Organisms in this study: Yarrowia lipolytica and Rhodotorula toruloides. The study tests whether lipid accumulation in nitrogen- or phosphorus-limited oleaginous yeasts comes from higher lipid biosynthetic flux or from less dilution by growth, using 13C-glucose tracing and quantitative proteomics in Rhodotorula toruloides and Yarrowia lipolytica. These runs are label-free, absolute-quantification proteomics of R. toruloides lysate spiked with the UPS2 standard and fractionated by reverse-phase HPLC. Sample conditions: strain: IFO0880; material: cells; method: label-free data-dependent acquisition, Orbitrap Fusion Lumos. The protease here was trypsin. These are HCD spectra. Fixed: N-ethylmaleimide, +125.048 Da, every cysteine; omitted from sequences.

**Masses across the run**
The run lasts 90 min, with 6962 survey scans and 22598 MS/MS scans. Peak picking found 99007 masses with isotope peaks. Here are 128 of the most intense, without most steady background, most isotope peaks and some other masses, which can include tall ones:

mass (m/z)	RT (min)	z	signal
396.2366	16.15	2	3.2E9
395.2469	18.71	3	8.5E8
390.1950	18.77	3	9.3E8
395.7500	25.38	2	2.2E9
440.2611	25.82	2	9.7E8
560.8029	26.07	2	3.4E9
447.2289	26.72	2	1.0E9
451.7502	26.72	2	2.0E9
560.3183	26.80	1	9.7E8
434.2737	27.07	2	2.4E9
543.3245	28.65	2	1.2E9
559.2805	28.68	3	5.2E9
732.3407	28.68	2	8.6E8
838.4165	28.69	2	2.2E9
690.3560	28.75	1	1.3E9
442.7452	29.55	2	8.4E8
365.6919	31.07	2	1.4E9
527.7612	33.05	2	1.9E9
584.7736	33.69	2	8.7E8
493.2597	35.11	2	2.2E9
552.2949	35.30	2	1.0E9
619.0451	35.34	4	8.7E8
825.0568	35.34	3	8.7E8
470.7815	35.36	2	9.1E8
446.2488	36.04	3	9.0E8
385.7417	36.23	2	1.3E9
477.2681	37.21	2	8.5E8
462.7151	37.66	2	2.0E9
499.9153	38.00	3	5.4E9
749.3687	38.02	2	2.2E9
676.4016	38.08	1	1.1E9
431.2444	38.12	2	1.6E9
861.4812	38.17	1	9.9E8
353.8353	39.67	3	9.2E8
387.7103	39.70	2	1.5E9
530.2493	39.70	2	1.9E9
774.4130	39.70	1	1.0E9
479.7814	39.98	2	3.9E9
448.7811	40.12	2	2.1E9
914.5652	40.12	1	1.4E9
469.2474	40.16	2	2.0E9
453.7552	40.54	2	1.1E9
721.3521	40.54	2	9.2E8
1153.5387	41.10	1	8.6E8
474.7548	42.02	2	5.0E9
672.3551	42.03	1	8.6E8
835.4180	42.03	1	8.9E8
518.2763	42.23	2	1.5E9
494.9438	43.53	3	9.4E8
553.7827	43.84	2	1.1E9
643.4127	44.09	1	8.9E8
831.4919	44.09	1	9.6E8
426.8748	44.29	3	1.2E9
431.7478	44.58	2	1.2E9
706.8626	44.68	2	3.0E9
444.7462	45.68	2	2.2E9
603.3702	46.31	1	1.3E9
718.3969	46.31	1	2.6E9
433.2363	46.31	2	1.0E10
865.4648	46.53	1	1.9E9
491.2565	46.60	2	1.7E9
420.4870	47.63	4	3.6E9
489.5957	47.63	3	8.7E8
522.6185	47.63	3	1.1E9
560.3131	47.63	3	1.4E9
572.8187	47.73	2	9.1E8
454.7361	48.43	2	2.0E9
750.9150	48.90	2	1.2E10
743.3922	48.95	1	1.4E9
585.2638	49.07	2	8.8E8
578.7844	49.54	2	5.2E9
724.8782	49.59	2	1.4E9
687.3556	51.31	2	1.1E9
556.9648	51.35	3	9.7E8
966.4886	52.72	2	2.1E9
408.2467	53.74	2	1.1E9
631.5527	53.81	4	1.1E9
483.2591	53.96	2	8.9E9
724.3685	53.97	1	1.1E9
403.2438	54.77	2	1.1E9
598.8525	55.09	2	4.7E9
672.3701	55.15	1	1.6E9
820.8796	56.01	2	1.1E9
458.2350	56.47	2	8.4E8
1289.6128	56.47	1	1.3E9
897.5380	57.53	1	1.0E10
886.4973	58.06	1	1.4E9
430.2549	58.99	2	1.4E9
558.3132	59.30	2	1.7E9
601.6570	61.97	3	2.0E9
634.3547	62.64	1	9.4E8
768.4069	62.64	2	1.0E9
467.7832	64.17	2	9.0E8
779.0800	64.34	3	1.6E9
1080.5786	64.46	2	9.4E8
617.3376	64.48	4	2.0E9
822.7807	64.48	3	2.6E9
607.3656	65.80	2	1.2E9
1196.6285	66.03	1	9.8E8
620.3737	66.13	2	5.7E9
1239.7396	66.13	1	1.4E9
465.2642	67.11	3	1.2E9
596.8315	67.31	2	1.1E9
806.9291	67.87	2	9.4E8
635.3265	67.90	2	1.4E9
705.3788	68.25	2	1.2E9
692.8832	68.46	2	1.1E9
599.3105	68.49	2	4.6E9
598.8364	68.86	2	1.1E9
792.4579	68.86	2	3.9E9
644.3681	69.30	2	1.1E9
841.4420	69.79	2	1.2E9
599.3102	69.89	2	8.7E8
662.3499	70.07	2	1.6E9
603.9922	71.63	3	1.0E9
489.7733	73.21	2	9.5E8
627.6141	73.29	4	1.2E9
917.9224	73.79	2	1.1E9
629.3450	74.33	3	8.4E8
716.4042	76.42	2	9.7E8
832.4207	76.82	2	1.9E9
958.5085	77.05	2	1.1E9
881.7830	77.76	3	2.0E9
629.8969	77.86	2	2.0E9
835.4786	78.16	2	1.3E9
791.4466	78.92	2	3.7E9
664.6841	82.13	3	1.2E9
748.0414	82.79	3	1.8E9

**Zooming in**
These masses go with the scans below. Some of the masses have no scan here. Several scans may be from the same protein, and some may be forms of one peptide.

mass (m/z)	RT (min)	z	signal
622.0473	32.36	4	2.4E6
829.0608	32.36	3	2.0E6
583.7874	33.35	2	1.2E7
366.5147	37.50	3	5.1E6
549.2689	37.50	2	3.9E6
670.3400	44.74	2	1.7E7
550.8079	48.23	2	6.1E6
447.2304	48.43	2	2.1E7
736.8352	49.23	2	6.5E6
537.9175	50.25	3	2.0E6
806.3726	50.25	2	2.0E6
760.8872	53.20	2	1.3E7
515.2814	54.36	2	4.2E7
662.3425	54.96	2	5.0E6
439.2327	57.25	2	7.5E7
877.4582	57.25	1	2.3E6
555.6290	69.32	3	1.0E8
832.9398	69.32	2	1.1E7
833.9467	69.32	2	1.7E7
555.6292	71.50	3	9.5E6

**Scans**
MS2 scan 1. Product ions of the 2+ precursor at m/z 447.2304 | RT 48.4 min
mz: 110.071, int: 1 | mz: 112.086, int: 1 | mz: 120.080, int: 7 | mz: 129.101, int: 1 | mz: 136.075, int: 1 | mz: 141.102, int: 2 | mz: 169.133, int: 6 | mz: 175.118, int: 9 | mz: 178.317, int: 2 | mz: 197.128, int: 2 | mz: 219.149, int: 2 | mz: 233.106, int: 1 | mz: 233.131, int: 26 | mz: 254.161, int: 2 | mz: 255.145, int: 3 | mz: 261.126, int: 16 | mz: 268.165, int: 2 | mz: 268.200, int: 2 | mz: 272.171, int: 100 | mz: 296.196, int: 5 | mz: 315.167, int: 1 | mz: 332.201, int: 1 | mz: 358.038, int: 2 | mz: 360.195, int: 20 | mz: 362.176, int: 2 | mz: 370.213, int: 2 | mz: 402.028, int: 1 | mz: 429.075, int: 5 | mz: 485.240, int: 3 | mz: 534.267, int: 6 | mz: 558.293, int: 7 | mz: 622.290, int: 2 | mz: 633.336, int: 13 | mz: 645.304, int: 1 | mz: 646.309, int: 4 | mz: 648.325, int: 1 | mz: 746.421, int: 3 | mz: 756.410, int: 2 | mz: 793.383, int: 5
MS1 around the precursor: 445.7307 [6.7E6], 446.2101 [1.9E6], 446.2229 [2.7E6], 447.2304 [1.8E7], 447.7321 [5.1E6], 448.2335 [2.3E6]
Sequence: M[+15.9949]LVFDPR
Certainty: 99%
Peaks accounted for: [(175.118, "y1"), (272.171, "y2"), (534.267, "y4"), (633.336, "y5"), (746.421, "y6"), (261.126, "b2"), (360.195, "b3"), (622.290, "b5"), (254.161, "y2-H2O"), (255.145, "y2-NH3"), (197.128, "b2-CH4SO"), (296.196, "b3-CH4SO"), (558.293, "b5-CH4SO"), (233.131, "a2"), (332.201, "a3"), (112.086, "imm. R-NH3"), (120.080, "imm. F")]

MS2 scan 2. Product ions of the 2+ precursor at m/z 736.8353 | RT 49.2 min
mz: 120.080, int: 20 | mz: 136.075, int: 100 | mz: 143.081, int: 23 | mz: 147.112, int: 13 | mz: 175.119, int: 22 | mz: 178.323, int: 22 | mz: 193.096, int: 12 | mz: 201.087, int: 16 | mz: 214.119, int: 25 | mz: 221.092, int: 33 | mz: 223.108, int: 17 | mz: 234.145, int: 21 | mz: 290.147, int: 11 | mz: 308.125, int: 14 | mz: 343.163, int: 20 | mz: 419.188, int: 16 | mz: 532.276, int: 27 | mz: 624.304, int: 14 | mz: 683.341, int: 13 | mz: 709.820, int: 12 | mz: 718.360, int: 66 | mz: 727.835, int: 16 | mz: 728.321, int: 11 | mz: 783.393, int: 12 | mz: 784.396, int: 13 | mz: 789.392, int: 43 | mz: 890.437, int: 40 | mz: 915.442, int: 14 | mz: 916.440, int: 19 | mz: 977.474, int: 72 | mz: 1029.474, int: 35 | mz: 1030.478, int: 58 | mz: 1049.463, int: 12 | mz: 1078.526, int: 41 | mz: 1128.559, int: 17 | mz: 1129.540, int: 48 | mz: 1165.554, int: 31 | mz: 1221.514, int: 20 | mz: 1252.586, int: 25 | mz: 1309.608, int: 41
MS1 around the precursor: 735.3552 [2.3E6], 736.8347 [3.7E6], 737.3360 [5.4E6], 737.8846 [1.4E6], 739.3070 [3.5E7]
Sequence: YGSSTSTAWLEDR
Certainty: 99%
Peaks accounted for: [(175.119, "y1"), (290.147, "y2"), (419.188, "y3"), (532.276, "y4"), (718.360, "y5"), (789.392, "y6"), (890.437, "y7"), (977.474, "y8"), (1078.526, "y9"), (1165.554, "y10"), (1252.586, "y11"), (1309.608, "y12"), (221.092, "b2"), (308.125, "b3"), (193.096, "a2"), (727.835, "precursor-H2O++"), (728.321, "precursor-NH3++"), (136.075, "imm. Y")]

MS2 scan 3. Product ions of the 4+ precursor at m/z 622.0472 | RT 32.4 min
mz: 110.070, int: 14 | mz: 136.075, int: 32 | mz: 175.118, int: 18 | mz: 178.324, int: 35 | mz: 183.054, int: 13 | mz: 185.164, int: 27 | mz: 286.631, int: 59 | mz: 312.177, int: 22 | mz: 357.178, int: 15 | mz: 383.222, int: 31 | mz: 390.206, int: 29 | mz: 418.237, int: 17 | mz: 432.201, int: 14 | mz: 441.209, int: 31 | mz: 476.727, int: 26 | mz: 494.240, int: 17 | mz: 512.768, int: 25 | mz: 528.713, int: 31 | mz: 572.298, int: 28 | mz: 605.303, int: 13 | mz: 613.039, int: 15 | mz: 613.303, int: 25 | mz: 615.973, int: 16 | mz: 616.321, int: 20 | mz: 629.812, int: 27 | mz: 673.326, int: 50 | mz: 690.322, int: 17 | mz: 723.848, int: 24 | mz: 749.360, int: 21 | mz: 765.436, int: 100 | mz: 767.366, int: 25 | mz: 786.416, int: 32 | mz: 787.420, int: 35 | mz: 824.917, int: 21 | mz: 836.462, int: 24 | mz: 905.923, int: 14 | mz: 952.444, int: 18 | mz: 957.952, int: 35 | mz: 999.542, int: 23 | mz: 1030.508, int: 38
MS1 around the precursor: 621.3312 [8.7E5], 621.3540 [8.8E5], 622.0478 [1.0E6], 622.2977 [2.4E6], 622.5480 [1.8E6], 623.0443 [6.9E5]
Sequence: PASTHVSSNASTSDGSYAPHIATAR
Certainty: 99%
Peaks accounted for: [(175.118, "y1"), (418.237, "y4"), (765.436, "y7"), (383.222, "y7++"), (836.462, "y8"), (999.542, "y9"), (572.298, "y11++"), (629.812, "y12++"), (673.326, "y13++"), (723.848, "y14++"), (357.178, "b4"), (494.240, "b5"), (767.366, "b8"), (441.209, "b9++"), (952.444, "b10"), (476.727, "b10++"), (749.360, "b8-H2O"), (432.201, "b9-H2O++"), (110.070, "imm. H"), (136.075, "imm. Y")]

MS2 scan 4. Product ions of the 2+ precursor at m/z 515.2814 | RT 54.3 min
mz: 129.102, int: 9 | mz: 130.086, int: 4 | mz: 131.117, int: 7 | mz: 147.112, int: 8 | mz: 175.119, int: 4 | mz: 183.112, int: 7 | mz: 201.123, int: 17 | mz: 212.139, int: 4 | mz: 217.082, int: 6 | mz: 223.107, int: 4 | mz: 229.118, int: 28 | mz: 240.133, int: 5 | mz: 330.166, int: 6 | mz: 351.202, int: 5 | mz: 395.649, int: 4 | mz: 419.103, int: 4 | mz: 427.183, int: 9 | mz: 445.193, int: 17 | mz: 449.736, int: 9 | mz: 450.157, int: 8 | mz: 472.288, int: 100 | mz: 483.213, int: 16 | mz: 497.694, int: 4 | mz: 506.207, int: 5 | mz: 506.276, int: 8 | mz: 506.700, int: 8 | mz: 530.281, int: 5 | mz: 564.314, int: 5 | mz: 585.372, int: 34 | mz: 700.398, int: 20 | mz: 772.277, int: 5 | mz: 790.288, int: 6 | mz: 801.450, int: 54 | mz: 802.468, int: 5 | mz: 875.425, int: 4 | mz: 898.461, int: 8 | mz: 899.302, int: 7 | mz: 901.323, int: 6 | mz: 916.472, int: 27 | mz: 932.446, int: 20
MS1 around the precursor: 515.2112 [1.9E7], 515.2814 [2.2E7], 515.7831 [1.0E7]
Sequence: LDTDIPSLR
Certainty: 99%
Peaks accounted for: [(175.119, "y1"), (472.288, "y4"), (585.372, "y5"), (700.398, "y6"), (801.450, "y7"), (916.472, "y8"), (229.118, "b2"), (330.166, "b3"), (445.193, "b4"), (898.461, "y8-H2O"), (449.736, "y8-H2O++"), (427.183, "b4-H2O"), (201.123, "a2"), (506.276, "precursor-H2O++"), (217.082, "int. DT")]

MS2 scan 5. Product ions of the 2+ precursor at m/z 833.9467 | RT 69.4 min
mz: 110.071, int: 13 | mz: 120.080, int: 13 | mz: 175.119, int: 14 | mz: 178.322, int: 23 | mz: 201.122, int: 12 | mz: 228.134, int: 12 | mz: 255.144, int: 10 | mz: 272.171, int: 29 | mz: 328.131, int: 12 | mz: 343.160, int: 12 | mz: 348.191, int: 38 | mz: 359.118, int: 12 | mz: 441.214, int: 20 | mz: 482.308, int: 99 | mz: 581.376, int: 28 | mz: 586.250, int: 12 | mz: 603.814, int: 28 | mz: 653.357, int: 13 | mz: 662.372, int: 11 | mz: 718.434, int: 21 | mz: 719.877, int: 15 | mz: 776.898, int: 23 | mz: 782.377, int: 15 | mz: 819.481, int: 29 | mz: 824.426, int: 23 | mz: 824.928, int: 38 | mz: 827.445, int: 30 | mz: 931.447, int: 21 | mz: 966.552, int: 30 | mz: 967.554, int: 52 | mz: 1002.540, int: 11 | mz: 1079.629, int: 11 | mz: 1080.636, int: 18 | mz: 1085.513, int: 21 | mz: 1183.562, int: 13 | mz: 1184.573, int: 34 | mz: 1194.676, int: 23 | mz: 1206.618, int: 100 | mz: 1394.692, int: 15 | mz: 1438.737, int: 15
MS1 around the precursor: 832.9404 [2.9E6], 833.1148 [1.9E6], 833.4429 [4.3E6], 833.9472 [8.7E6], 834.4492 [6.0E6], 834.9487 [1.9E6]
Sequence: LNDEN[+0.9840]LFTHVPIPR selected as M+1
Certainty: 45%
Lower-ranked matches: LNDENLFTHVPIPR selected as M+2 45%
A deamidated peptide is hard to tell from a heavier isotope of the unmodified one.
Fragments explained for the leading candidate: [(175.119, "y1"), (272.171, "y2"), (482.308, "y4"), (581.376, "y5"), (718.434, "y6"), (819.481, "y7"), (966.552, "y8"), (1079.629, "y9"), (1438.737, "y12"), (228.134, "b2"), (343.160, "b3"), (1394.692, "b12"), (255.144, "y2-NH3"), (653.357, "y11-H2O++"), (824.426, "precursor-H2O++"), (359.118, "int. NDE"), (110.071, "imm. H"), (120.080, "imm. F"), (824.928, "precursor-H2O++ 13C"), (967.554, "y8 13C"), (1080.636, "y9 13C")]

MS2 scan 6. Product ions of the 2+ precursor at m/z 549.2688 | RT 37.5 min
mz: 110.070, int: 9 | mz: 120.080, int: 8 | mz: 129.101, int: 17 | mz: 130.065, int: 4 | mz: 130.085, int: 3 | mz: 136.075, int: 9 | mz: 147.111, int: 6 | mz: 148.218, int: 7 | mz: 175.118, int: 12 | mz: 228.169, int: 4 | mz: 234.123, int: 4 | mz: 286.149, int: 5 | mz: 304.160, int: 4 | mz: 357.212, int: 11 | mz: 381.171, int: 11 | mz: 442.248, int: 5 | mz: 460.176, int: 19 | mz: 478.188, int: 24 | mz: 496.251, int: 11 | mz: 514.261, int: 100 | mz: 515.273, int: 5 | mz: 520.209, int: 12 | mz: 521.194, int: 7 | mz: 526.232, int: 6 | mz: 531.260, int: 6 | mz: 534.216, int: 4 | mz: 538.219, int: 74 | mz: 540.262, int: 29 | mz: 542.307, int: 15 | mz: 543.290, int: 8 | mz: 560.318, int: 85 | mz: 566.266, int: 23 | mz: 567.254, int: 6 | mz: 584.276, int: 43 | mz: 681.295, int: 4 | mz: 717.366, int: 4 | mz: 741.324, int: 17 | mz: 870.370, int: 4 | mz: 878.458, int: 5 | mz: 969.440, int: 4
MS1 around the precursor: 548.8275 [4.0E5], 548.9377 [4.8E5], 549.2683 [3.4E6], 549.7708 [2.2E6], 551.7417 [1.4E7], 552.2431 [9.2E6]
Sequence: no confident match

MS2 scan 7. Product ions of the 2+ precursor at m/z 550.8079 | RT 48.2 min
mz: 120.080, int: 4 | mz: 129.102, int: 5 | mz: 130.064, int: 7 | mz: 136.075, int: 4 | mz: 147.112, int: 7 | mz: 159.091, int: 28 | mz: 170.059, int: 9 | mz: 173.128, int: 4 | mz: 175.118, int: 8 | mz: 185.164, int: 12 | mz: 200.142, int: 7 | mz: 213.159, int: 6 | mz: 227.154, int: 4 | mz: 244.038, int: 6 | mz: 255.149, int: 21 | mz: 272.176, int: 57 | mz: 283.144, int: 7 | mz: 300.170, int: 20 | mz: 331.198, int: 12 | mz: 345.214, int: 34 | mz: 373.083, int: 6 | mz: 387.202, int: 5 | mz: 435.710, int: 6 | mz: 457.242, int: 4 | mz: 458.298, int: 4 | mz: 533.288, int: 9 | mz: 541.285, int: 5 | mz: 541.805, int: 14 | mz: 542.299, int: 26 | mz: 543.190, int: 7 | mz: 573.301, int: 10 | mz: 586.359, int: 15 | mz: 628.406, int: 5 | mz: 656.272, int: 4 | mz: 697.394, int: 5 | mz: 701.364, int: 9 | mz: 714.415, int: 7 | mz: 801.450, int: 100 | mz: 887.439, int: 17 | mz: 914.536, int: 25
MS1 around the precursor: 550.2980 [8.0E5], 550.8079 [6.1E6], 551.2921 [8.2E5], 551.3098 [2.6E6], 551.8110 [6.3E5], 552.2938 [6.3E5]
Sequence: WLSQGALPTK
Certainty: 99%
Peaks accounted for: [(147.112, "y1"), (345.214, "y3"), (458.298, "y4"), (586.359, "y6"), (714.415, "y7"), (801.450, "y8"), (914.536, "y9"), (300.170, "b2"), (387.202, "b3"), (129.102, "y1-H2O"), (697.394, "y7-NH3"), (272.176, "a2"), (541.805, "precursor-H2O++"), (542.299, "precursor-NH3++"), (159.091, "imm. W")]

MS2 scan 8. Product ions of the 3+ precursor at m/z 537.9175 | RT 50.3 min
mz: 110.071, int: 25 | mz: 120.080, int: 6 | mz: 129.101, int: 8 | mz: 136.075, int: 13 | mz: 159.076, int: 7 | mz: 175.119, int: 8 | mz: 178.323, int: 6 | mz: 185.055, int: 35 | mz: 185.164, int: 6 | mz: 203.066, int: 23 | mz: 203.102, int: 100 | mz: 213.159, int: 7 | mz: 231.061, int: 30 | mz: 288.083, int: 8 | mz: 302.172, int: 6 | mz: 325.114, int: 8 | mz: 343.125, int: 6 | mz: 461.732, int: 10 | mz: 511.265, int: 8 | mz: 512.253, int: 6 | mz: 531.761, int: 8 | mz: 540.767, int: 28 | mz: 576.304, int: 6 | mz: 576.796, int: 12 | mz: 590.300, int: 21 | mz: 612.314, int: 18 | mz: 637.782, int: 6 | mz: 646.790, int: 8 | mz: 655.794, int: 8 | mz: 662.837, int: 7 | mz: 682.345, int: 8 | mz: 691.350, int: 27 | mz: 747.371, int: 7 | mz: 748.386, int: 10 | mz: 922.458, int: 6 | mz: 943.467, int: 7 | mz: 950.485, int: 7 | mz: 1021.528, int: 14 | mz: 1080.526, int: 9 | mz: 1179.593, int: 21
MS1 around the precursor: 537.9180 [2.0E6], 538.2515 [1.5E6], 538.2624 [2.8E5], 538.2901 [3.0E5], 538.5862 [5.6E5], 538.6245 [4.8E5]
Sequence: DDGTASQHTFIHVPS
Certainty: 90%
Peaks accounted for: [(203.102, "y2"), (302.172, "y3"), (576.796, "y10++"), (612.314, "y11++"), (662.837, "y12++"), (691.350, "y13++"), (231.061, "b2"), (288.083, "b3"), (655.794, "b12++"), (682.345, "y13-H2O++"), (646.790, "b12-H2O++"), (203.066, "a2"), (159.076, "int. GT"), (110.071, "imm. H"), (120.080, "imm. F")]

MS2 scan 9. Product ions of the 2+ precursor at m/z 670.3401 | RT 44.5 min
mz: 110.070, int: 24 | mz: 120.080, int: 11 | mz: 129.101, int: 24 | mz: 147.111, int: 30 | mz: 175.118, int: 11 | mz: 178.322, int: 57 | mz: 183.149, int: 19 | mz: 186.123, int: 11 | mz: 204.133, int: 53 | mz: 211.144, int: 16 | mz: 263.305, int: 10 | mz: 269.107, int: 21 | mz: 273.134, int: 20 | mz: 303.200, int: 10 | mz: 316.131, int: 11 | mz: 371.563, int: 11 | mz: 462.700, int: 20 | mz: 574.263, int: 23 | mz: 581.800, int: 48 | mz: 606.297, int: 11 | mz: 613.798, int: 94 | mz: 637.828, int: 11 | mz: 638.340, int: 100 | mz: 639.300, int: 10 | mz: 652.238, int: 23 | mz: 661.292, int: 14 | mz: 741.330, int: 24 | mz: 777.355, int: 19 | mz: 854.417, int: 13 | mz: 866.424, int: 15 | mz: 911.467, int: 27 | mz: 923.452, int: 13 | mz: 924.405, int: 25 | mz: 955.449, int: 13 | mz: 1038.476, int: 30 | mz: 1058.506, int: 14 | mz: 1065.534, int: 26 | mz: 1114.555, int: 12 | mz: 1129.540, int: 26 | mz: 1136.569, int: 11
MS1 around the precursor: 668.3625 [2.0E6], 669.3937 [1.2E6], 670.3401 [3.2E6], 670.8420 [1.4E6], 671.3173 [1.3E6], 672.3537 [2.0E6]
Sequence: LPAM[+15.9949]YGQM[+15.9949]LVGK
Certainty: 99%
Peaks accounted for: [(147.111, "y1"), (204.133, "y2"), (303.200, "y3"), (911.467, "y8"), (1058.506, "y9"), (1129.540, "y10"), (613.798, "y11++"), (211.144, "b2"), (777.355, "b7"), (924.405, "b8"), (1136.569, "b10"), (129.101, "y1-H2O"), (186.123, "y2-H2O"), (1065.534, "y10-CH4SO"), (581.800, "y11-CH4SO++"), (574.263, "b5-H2O"), (183.149, "a2"), (638.340, "precursor-CH4SO++"), (316.131, "int. PAM[+15.9949]")]

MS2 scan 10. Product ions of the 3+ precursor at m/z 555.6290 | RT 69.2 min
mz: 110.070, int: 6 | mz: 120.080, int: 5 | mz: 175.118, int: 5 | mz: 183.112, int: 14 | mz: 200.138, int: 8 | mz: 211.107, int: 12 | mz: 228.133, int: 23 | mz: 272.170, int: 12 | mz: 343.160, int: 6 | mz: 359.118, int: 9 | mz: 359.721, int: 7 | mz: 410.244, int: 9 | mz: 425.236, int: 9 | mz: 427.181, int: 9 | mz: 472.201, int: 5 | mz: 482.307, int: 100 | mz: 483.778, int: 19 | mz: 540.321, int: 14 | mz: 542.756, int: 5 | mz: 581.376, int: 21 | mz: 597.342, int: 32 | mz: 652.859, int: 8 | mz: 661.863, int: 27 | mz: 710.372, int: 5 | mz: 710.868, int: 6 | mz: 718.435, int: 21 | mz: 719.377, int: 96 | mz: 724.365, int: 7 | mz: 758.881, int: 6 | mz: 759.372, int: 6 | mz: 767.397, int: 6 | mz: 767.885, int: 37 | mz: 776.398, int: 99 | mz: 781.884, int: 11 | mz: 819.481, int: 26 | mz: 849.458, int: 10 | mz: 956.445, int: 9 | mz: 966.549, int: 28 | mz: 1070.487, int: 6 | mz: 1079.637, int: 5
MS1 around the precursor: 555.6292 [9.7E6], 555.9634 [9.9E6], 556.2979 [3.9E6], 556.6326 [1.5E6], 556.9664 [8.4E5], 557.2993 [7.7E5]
Sequence: LNDENLFTHVPIPR
Certainty: 99%
Peaks accounted for: [(175.118, "y1"), (272.170, "y2"), (482.307, "y4"), (581.376, "y5"), (718.435, "y6"), (359.721, "y6++"), (819.481, "y7"), (410.244, "y7++"), (966.549, "y8"), (483.778, "y8++"), (1079.637, "y9"), (540.321, "y9++"), (597.342, "y10++"), (661.863, "y11++"), (719.377, "y12++"), (776.398, "y13++"), (228.133, "b2"), (343.160, "b3"), (472.201, "b4"), (542.756, "b9++"), (652.859, "y11-H2O++"), (710.372, "y12-H2O++"), (710.868, "y12-NH3++"), (767.397, "y13-H2O++"), (767.885, "y13-NH3++"), (211.107, "b2-NH3"), (200.138, "a2"), (359.118, "int. NDE"), (110.070, "imm. H"), (120.080, "imm. F")]

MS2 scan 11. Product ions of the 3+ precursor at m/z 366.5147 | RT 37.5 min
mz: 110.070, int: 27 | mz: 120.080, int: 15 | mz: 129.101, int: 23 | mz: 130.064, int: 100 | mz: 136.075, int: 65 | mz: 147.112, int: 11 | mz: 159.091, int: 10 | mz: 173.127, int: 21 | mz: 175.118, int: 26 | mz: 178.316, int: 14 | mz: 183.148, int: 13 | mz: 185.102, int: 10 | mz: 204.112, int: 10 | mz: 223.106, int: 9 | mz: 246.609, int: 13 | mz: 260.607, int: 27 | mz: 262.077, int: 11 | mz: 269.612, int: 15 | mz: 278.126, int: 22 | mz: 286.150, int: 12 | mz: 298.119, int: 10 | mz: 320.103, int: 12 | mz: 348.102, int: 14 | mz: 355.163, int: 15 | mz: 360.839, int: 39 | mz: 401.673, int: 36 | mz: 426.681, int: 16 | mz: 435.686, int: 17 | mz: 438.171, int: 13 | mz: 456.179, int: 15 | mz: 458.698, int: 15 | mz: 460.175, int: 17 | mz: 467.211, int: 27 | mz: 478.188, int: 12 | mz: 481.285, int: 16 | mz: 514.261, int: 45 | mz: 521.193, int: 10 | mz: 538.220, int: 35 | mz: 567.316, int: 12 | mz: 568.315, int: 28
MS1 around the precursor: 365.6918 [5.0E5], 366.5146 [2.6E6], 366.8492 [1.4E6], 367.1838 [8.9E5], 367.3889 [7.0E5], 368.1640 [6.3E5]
Sequence: none found

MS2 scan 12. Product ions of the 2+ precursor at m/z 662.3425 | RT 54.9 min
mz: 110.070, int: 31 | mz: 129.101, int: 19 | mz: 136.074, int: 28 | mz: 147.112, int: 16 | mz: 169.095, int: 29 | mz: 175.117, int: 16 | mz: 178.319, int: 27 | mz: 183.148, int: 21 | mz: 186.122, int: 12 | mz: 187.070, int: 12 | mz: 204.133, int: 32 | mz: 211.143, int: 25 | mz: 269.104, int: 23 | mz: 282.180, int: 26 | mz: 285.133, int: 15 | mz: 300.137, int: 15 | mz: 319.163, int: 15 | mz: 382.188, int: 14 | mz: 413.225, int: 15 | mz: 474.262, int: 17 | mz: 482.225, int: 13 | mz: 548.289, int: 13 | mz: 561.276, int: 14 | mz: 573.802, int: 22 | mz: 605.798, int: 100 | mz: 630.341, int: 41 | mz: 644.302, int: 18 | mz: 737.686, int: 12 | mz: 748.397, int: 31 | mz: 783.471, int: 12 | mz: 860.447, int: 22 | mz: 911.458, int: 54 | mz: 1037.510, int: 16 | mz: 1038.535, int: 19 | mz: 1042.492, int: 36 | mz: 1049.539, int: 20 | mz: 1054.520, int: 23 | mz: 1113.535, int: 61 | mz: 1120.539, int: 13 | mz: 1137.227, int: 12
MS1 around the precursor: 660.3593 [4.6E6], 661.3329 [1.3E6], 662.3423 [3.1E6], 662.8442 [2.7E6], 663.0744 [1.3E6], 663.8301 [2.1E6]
Compared with scan 9, this peptide measures about 16.00 Da lighter. Shared peaks include that scan's b2, y1, y2 and y8. Moved by the same mass, divided by the ion's charge: scan 9's y9 to 1042.492, y10 to 1113.535, y11++ to 605.798.
Sequence: LPAMYGQM[+15.9949]LVGK
Certainty: 99%
Peaks accounted for: [(147.112, "y1"), (204.133, "y2"), (748.397, "y7"), (911.458, "y8"), (1042.492, "y9"), (1113.535, "y10"), (605.798, "y11++"), (211.143, "b2"), (282.180, "b3"), (1120.539, "b10"), (129.101, "y1-H2O"), (186.122, "y2-H2O"), (1049.539, "y10-CH4SO"), (573.802, "y11-CH4SO++"), (183.148, "a2"), (630.341, "precursor-CH4SO++"), (169.095, "int. PA"), (300.137, "int. PAM"), (136.074, "imm. Y")]

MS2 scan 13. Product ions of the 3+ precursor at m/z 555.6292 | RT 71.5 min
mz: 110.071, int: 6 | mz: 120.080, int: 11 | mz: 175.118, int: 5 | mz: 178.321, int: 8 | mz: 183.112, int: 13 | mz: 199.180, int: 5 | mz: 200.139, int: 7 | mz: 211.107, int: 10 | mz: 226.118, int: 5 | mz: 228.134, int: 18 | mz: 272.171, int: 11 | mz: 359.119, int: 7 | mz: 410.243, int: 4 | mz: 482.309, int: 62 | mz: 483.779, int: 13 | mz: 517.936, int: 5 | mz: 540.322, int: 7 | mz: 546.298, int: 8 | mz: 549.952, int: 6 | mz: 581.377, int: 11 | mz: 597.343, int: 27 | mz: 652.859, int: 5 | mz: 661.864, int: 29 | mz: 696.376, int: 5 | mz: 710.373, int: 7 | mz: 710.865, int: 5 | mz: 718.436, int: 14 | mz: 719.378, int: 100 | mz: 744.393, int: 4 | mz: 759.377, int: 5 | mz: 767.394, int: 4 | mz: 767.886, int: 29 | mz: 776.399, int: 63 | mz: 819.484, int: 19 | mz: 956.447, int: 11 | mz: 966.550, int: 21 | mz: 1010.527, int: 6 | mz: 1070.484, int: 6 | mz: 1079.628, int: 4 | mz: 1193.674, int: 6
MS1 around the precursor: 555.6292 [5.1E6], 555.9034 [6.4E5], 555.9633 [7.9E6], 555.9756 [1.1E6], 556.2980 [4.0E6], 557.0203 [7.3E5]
The same precursor as scan 10, but 2 min later. The peaks in common include scan 10's y8, y8++, y9, y9++, y10++, y11++, y12++ and y13++.
Sequence: LNDENLFTHVPIPR
Certainty: 99%
Peaks accounted for: [(175.118, "y1"), (272.171, "y2"), (482.309, "y4"), (581.377, "y5"), (718.436, "y6"), (819.484, "y7"), (410.243, "y7++"), (966.550, "y8"), (483.779, "y8++"), (1079.628, "y9"), (540.322, "y9++"), (1193.674, "y10"), (597.343, "y10++"), (661.864, "y11++"), (719.378, "y12++"), (776.399, "y13++"), (517.936, "y13+++"), (228.134, "b2"), (652.859, "y11-H2O++"), (710.373, "y12-H2O++"), (710.865, "y12-NH3++"), (767.394, "y13-H2O++"), (767.886, "y13-NH3++"), (211.107, "b2-NH3"), (200.139, "a2"), (549.952, "precursor-NH3+++"), (359.119, "int. NDE"), (110.071, "imm. H"), (120.080, "imm. F")]

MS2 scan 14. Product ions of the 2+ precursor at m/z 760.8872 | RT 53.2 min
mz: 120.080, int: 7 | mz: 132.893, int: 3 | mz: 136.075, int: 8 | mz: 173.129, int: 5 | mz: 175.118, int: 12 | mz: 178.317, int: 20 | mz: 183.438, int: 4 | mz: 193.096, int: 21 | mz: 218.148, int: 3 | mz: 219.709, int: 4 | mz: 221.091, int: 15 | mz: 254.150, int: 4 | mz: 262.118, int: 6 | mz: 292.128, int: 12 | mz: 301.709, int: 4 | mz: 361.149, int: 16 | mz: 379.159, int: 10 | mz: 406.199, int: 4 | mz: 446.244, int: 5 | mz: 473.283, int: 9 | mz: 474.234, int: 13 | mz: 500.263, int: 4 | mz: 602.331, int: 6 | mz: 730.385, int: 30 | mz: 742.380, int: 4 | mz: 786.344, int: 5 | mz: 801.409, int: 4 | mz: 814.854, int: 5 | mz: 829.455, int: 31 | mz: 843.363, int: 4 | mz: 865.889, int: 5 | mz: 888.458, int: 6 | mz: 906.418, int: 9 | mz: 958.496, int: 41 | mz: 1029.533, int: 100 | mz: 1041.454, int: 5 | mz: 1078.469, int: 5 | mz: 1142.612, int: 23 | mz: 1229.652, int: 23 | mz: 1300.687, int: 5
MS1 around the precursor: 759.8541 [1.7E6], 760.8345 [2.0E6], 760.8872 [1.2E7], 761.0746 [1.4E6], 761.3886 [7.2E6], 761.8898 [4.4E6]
Sequence: GYASIAEVQENAIR
Certainty: 99%
Peaks accounted for: [(175.118, "y1"), (473.283, "y4"), (602.331, "y5"), (730.385, "y6"), (829.455, "y7"), (958.496, "y8"), (1029.533, "y9"), (1142.612, "y10"), (1229.652, "y11"), (1300.687, "y12"), (221.091, "b2"), (292.128, "b3"), (379.159, "b4"), (361.149, "b4-H2O"), (474.234, "b5-H2O"), (193.096, "a2"), (136.075, "imm. Y")]

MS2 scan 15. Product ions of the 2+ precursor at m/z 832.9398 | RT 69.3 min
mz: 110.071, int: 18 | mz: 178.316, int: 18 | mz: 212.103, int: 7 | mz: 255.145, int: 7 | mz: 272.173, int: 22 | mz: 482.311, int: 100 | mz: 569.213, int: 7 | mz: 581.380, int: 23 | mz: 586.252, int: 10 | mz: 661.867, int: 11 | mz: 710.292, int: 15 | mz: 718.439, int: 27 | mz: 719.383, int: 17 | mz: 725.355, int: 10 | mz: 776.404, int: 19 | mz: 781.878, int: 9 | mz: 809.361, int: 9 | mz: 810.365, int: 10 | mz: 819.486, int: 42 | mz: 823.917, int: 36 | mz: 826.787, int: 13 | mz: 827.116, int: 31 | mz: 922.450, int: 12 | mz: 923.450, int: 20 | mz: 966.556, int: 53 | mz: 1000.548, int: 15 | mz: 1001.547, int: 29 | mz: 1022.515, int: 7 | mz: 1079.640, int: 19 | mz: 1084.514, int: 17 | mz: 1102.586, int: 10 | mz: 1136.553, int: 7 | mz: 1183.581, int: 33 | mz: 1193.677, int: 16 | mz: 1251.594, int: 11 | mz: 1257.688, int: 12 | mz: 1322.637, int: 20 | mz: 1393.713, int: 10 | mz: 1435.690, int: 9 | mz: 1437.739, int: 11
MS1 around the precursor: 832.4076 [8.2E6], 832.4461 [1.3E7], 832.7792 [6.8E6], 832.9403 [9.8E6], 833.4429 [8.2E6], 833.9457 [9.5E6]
The same neutral mass as scan 10, in a different charge state and at about the same time. The peaks in common include that scan's y5, y6, y7, y8, y9, y11++, y12++ and y13++.
Sequence: LNDENLFTHVPIPR
Certainty: 99%
Peaks accounted for: [(272.173, "y2"), (482.311, "y4"), (581.380, "y5"), (718.439, "y6"), (819.486, "y7"), (966.556, "y8"), (1079.640, "y9"), (1193.677, "y10"), (661.867, "y11++"), (719.383, "y12++"), (776.404, "y13++"), (586.252, "b5"), (1084.514, "b9"), (1183.581, "b10"), (1393.713, "b12"), (255.145, "y2-NH3"), (110.071, "imm. H")]

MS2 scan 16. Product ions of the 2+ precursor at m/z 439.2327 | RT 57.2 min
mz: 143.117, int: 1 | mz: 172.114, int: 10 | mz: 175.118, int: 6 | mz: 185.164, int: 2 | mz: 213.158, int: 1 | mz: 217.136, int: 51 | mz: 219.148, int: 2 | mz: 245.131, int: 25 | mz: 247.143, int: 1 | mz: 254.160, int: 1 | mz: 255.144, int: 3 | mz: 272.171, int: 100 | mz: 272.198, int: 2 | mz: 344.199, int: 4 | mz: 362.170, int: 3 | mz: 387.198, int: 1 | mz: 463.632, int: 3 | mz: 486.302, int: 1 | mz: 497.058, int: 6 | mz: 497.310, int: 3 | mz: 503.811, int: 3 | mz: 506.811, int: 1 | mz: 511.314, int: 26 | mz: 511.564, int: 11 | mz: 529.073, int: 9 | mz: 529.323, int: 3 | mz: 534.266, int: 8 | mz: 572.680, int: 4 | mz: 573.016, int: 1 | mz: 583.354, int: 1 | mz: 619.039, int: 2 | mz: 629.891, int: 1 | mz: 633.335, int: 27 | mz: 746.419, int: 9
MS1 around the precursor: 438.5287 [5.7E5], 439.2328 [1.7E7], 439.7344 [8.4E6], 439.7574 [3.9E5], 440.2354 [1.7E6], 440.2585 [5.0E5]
Relative to scan 1, this peptide measures about 16.00 Da lighter. Recurring here: scan 1's y1, y2, y4, y5 and y6. Moved by the same mass: scan 1's b2 to 245.131, b3 to 344.199.
Sequence: MLVFDPR
Certainty: 99%
Peaks accounted for: [(175.118, "y1"), (272.171, "y2"), (387.198, "y3"), (534.266, "y4"), (633.335, "y5"), (746.419, "y6"), (245.131, "b2"), (344.199, "b3"), (254.160, "y2-H2O"), (255.144, "y2-NH3"), (217.136, "a2"), (185.164, "int. LV-CO"), (213.158, "int. LV"), (219.148, "int. VF-CO"), (247.143, "int. VF"), (362.170, "int. VFD")]

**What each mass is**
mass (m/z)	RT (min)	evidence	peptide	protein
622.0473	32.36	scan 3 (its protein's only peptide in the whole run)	PASTHVSSNASTSDGSYAPHIATAR	Uncharacterized protein (A0A0K3CG10) (rests on one peptide)
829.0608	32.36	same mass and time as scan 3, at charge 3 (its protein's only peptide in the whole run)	PASTHVSSNASTSDGSYAPHIATAR	Uncharacterized protein (A0A0K3CG10) (rests on one peptide)
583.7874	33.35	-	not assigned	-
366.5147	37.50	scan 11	not assigned	-
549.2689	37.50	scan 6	not assigned	-
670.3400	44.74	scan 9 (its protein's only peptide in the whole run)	LPAM[+15.9949]YGQM[+15.9949]LVGK	BY PROTMAP: gi|342320884|gb|EGU12822.1| NADP-dependent alcohol dehydrogenase [Rhodotorula glutinis ATCC 204091] (A0A0K3CCX8) (rests on one peptide)
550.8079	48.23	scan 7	WLSQGALPTK	Ribosomal protein S16-domain containing protein (A0A0K3CNJ8)
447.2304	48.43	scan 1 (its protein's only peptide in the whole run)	M[+15.9949]LVFDPR	Mitogen-activated protein kinase (A0A061BG05) (rests on one peptide)
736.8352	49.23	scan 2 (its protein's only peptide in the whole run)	YGSSTSTAWLEDR	RHTO0S13e01376g1_1 (A0A061BBP9) (rests on one peptide)
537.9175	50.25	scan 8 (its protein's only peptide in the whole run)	DDGTASQHTFIHVPS	RHTO0S26e00892g1_1 (A0A061BHF4) (rests on one peptide)
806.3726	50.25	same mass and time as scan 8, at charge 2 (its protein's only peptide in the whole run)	DDGTASQHTFIHVPS	RHTO0S26e00892g1_1 (A0A061BHF4) (rests on one peptide)
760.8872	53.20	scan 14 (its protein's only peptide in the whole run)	GYASIAEVQENAIR	5-aminolevulinate synthase (A0A0K3CB84) (rests on one peptide)
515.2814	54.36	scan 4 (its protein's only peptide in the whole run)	LDTDIPSLR	RHTO0S30e00716g1_1 (A0A061BNX7) (rests on one peptide)
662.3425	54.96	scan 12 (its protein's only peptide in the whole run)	LPAMYGQM[+15.9949]LVGK	BY PROTMAP: gi|342320884|gb|EGU12822.1| NADP-dependent alcohol dehydrogenase [Rhodotorula glutinis ATCC 204091] (A0A0K3CCX8) (rests on one peptide)
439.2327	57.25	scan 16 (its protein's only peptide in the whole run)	MLVFDPR	Mitogen-activated protein kinase (A0A061BG05) (rests on one peptide)
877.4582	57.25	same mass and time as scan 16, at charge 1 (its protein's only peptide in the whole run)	MLVFDPR	Mitogen-activated protein kinase (A0A061BG05) (rests on one peptide)
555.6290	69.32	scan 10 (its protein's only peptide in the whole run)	LNDENLFTHVPIPR	6-phosphogluconolactonase (A0A061BJ87) (rests on one peptide)
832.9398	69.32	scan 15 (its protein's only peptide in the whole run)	LNDENLFTHVPIPR	6-phosphogluconolactonase (A0A061BJ87) (rests on one peptide)
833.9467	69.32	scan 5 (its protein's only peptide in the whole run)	LNDEN[+0.9840]LFTHVPIPR selected as M+1 (uncertain)	6-phosphogluconolactonase (A0A061BJ87) (rests on one peptide)
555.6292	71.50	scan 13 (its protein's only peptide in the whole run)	LNDENLFTHVPIPR	6-phosphogluconolactonase (A0A061BJ87) (rests on one peptide)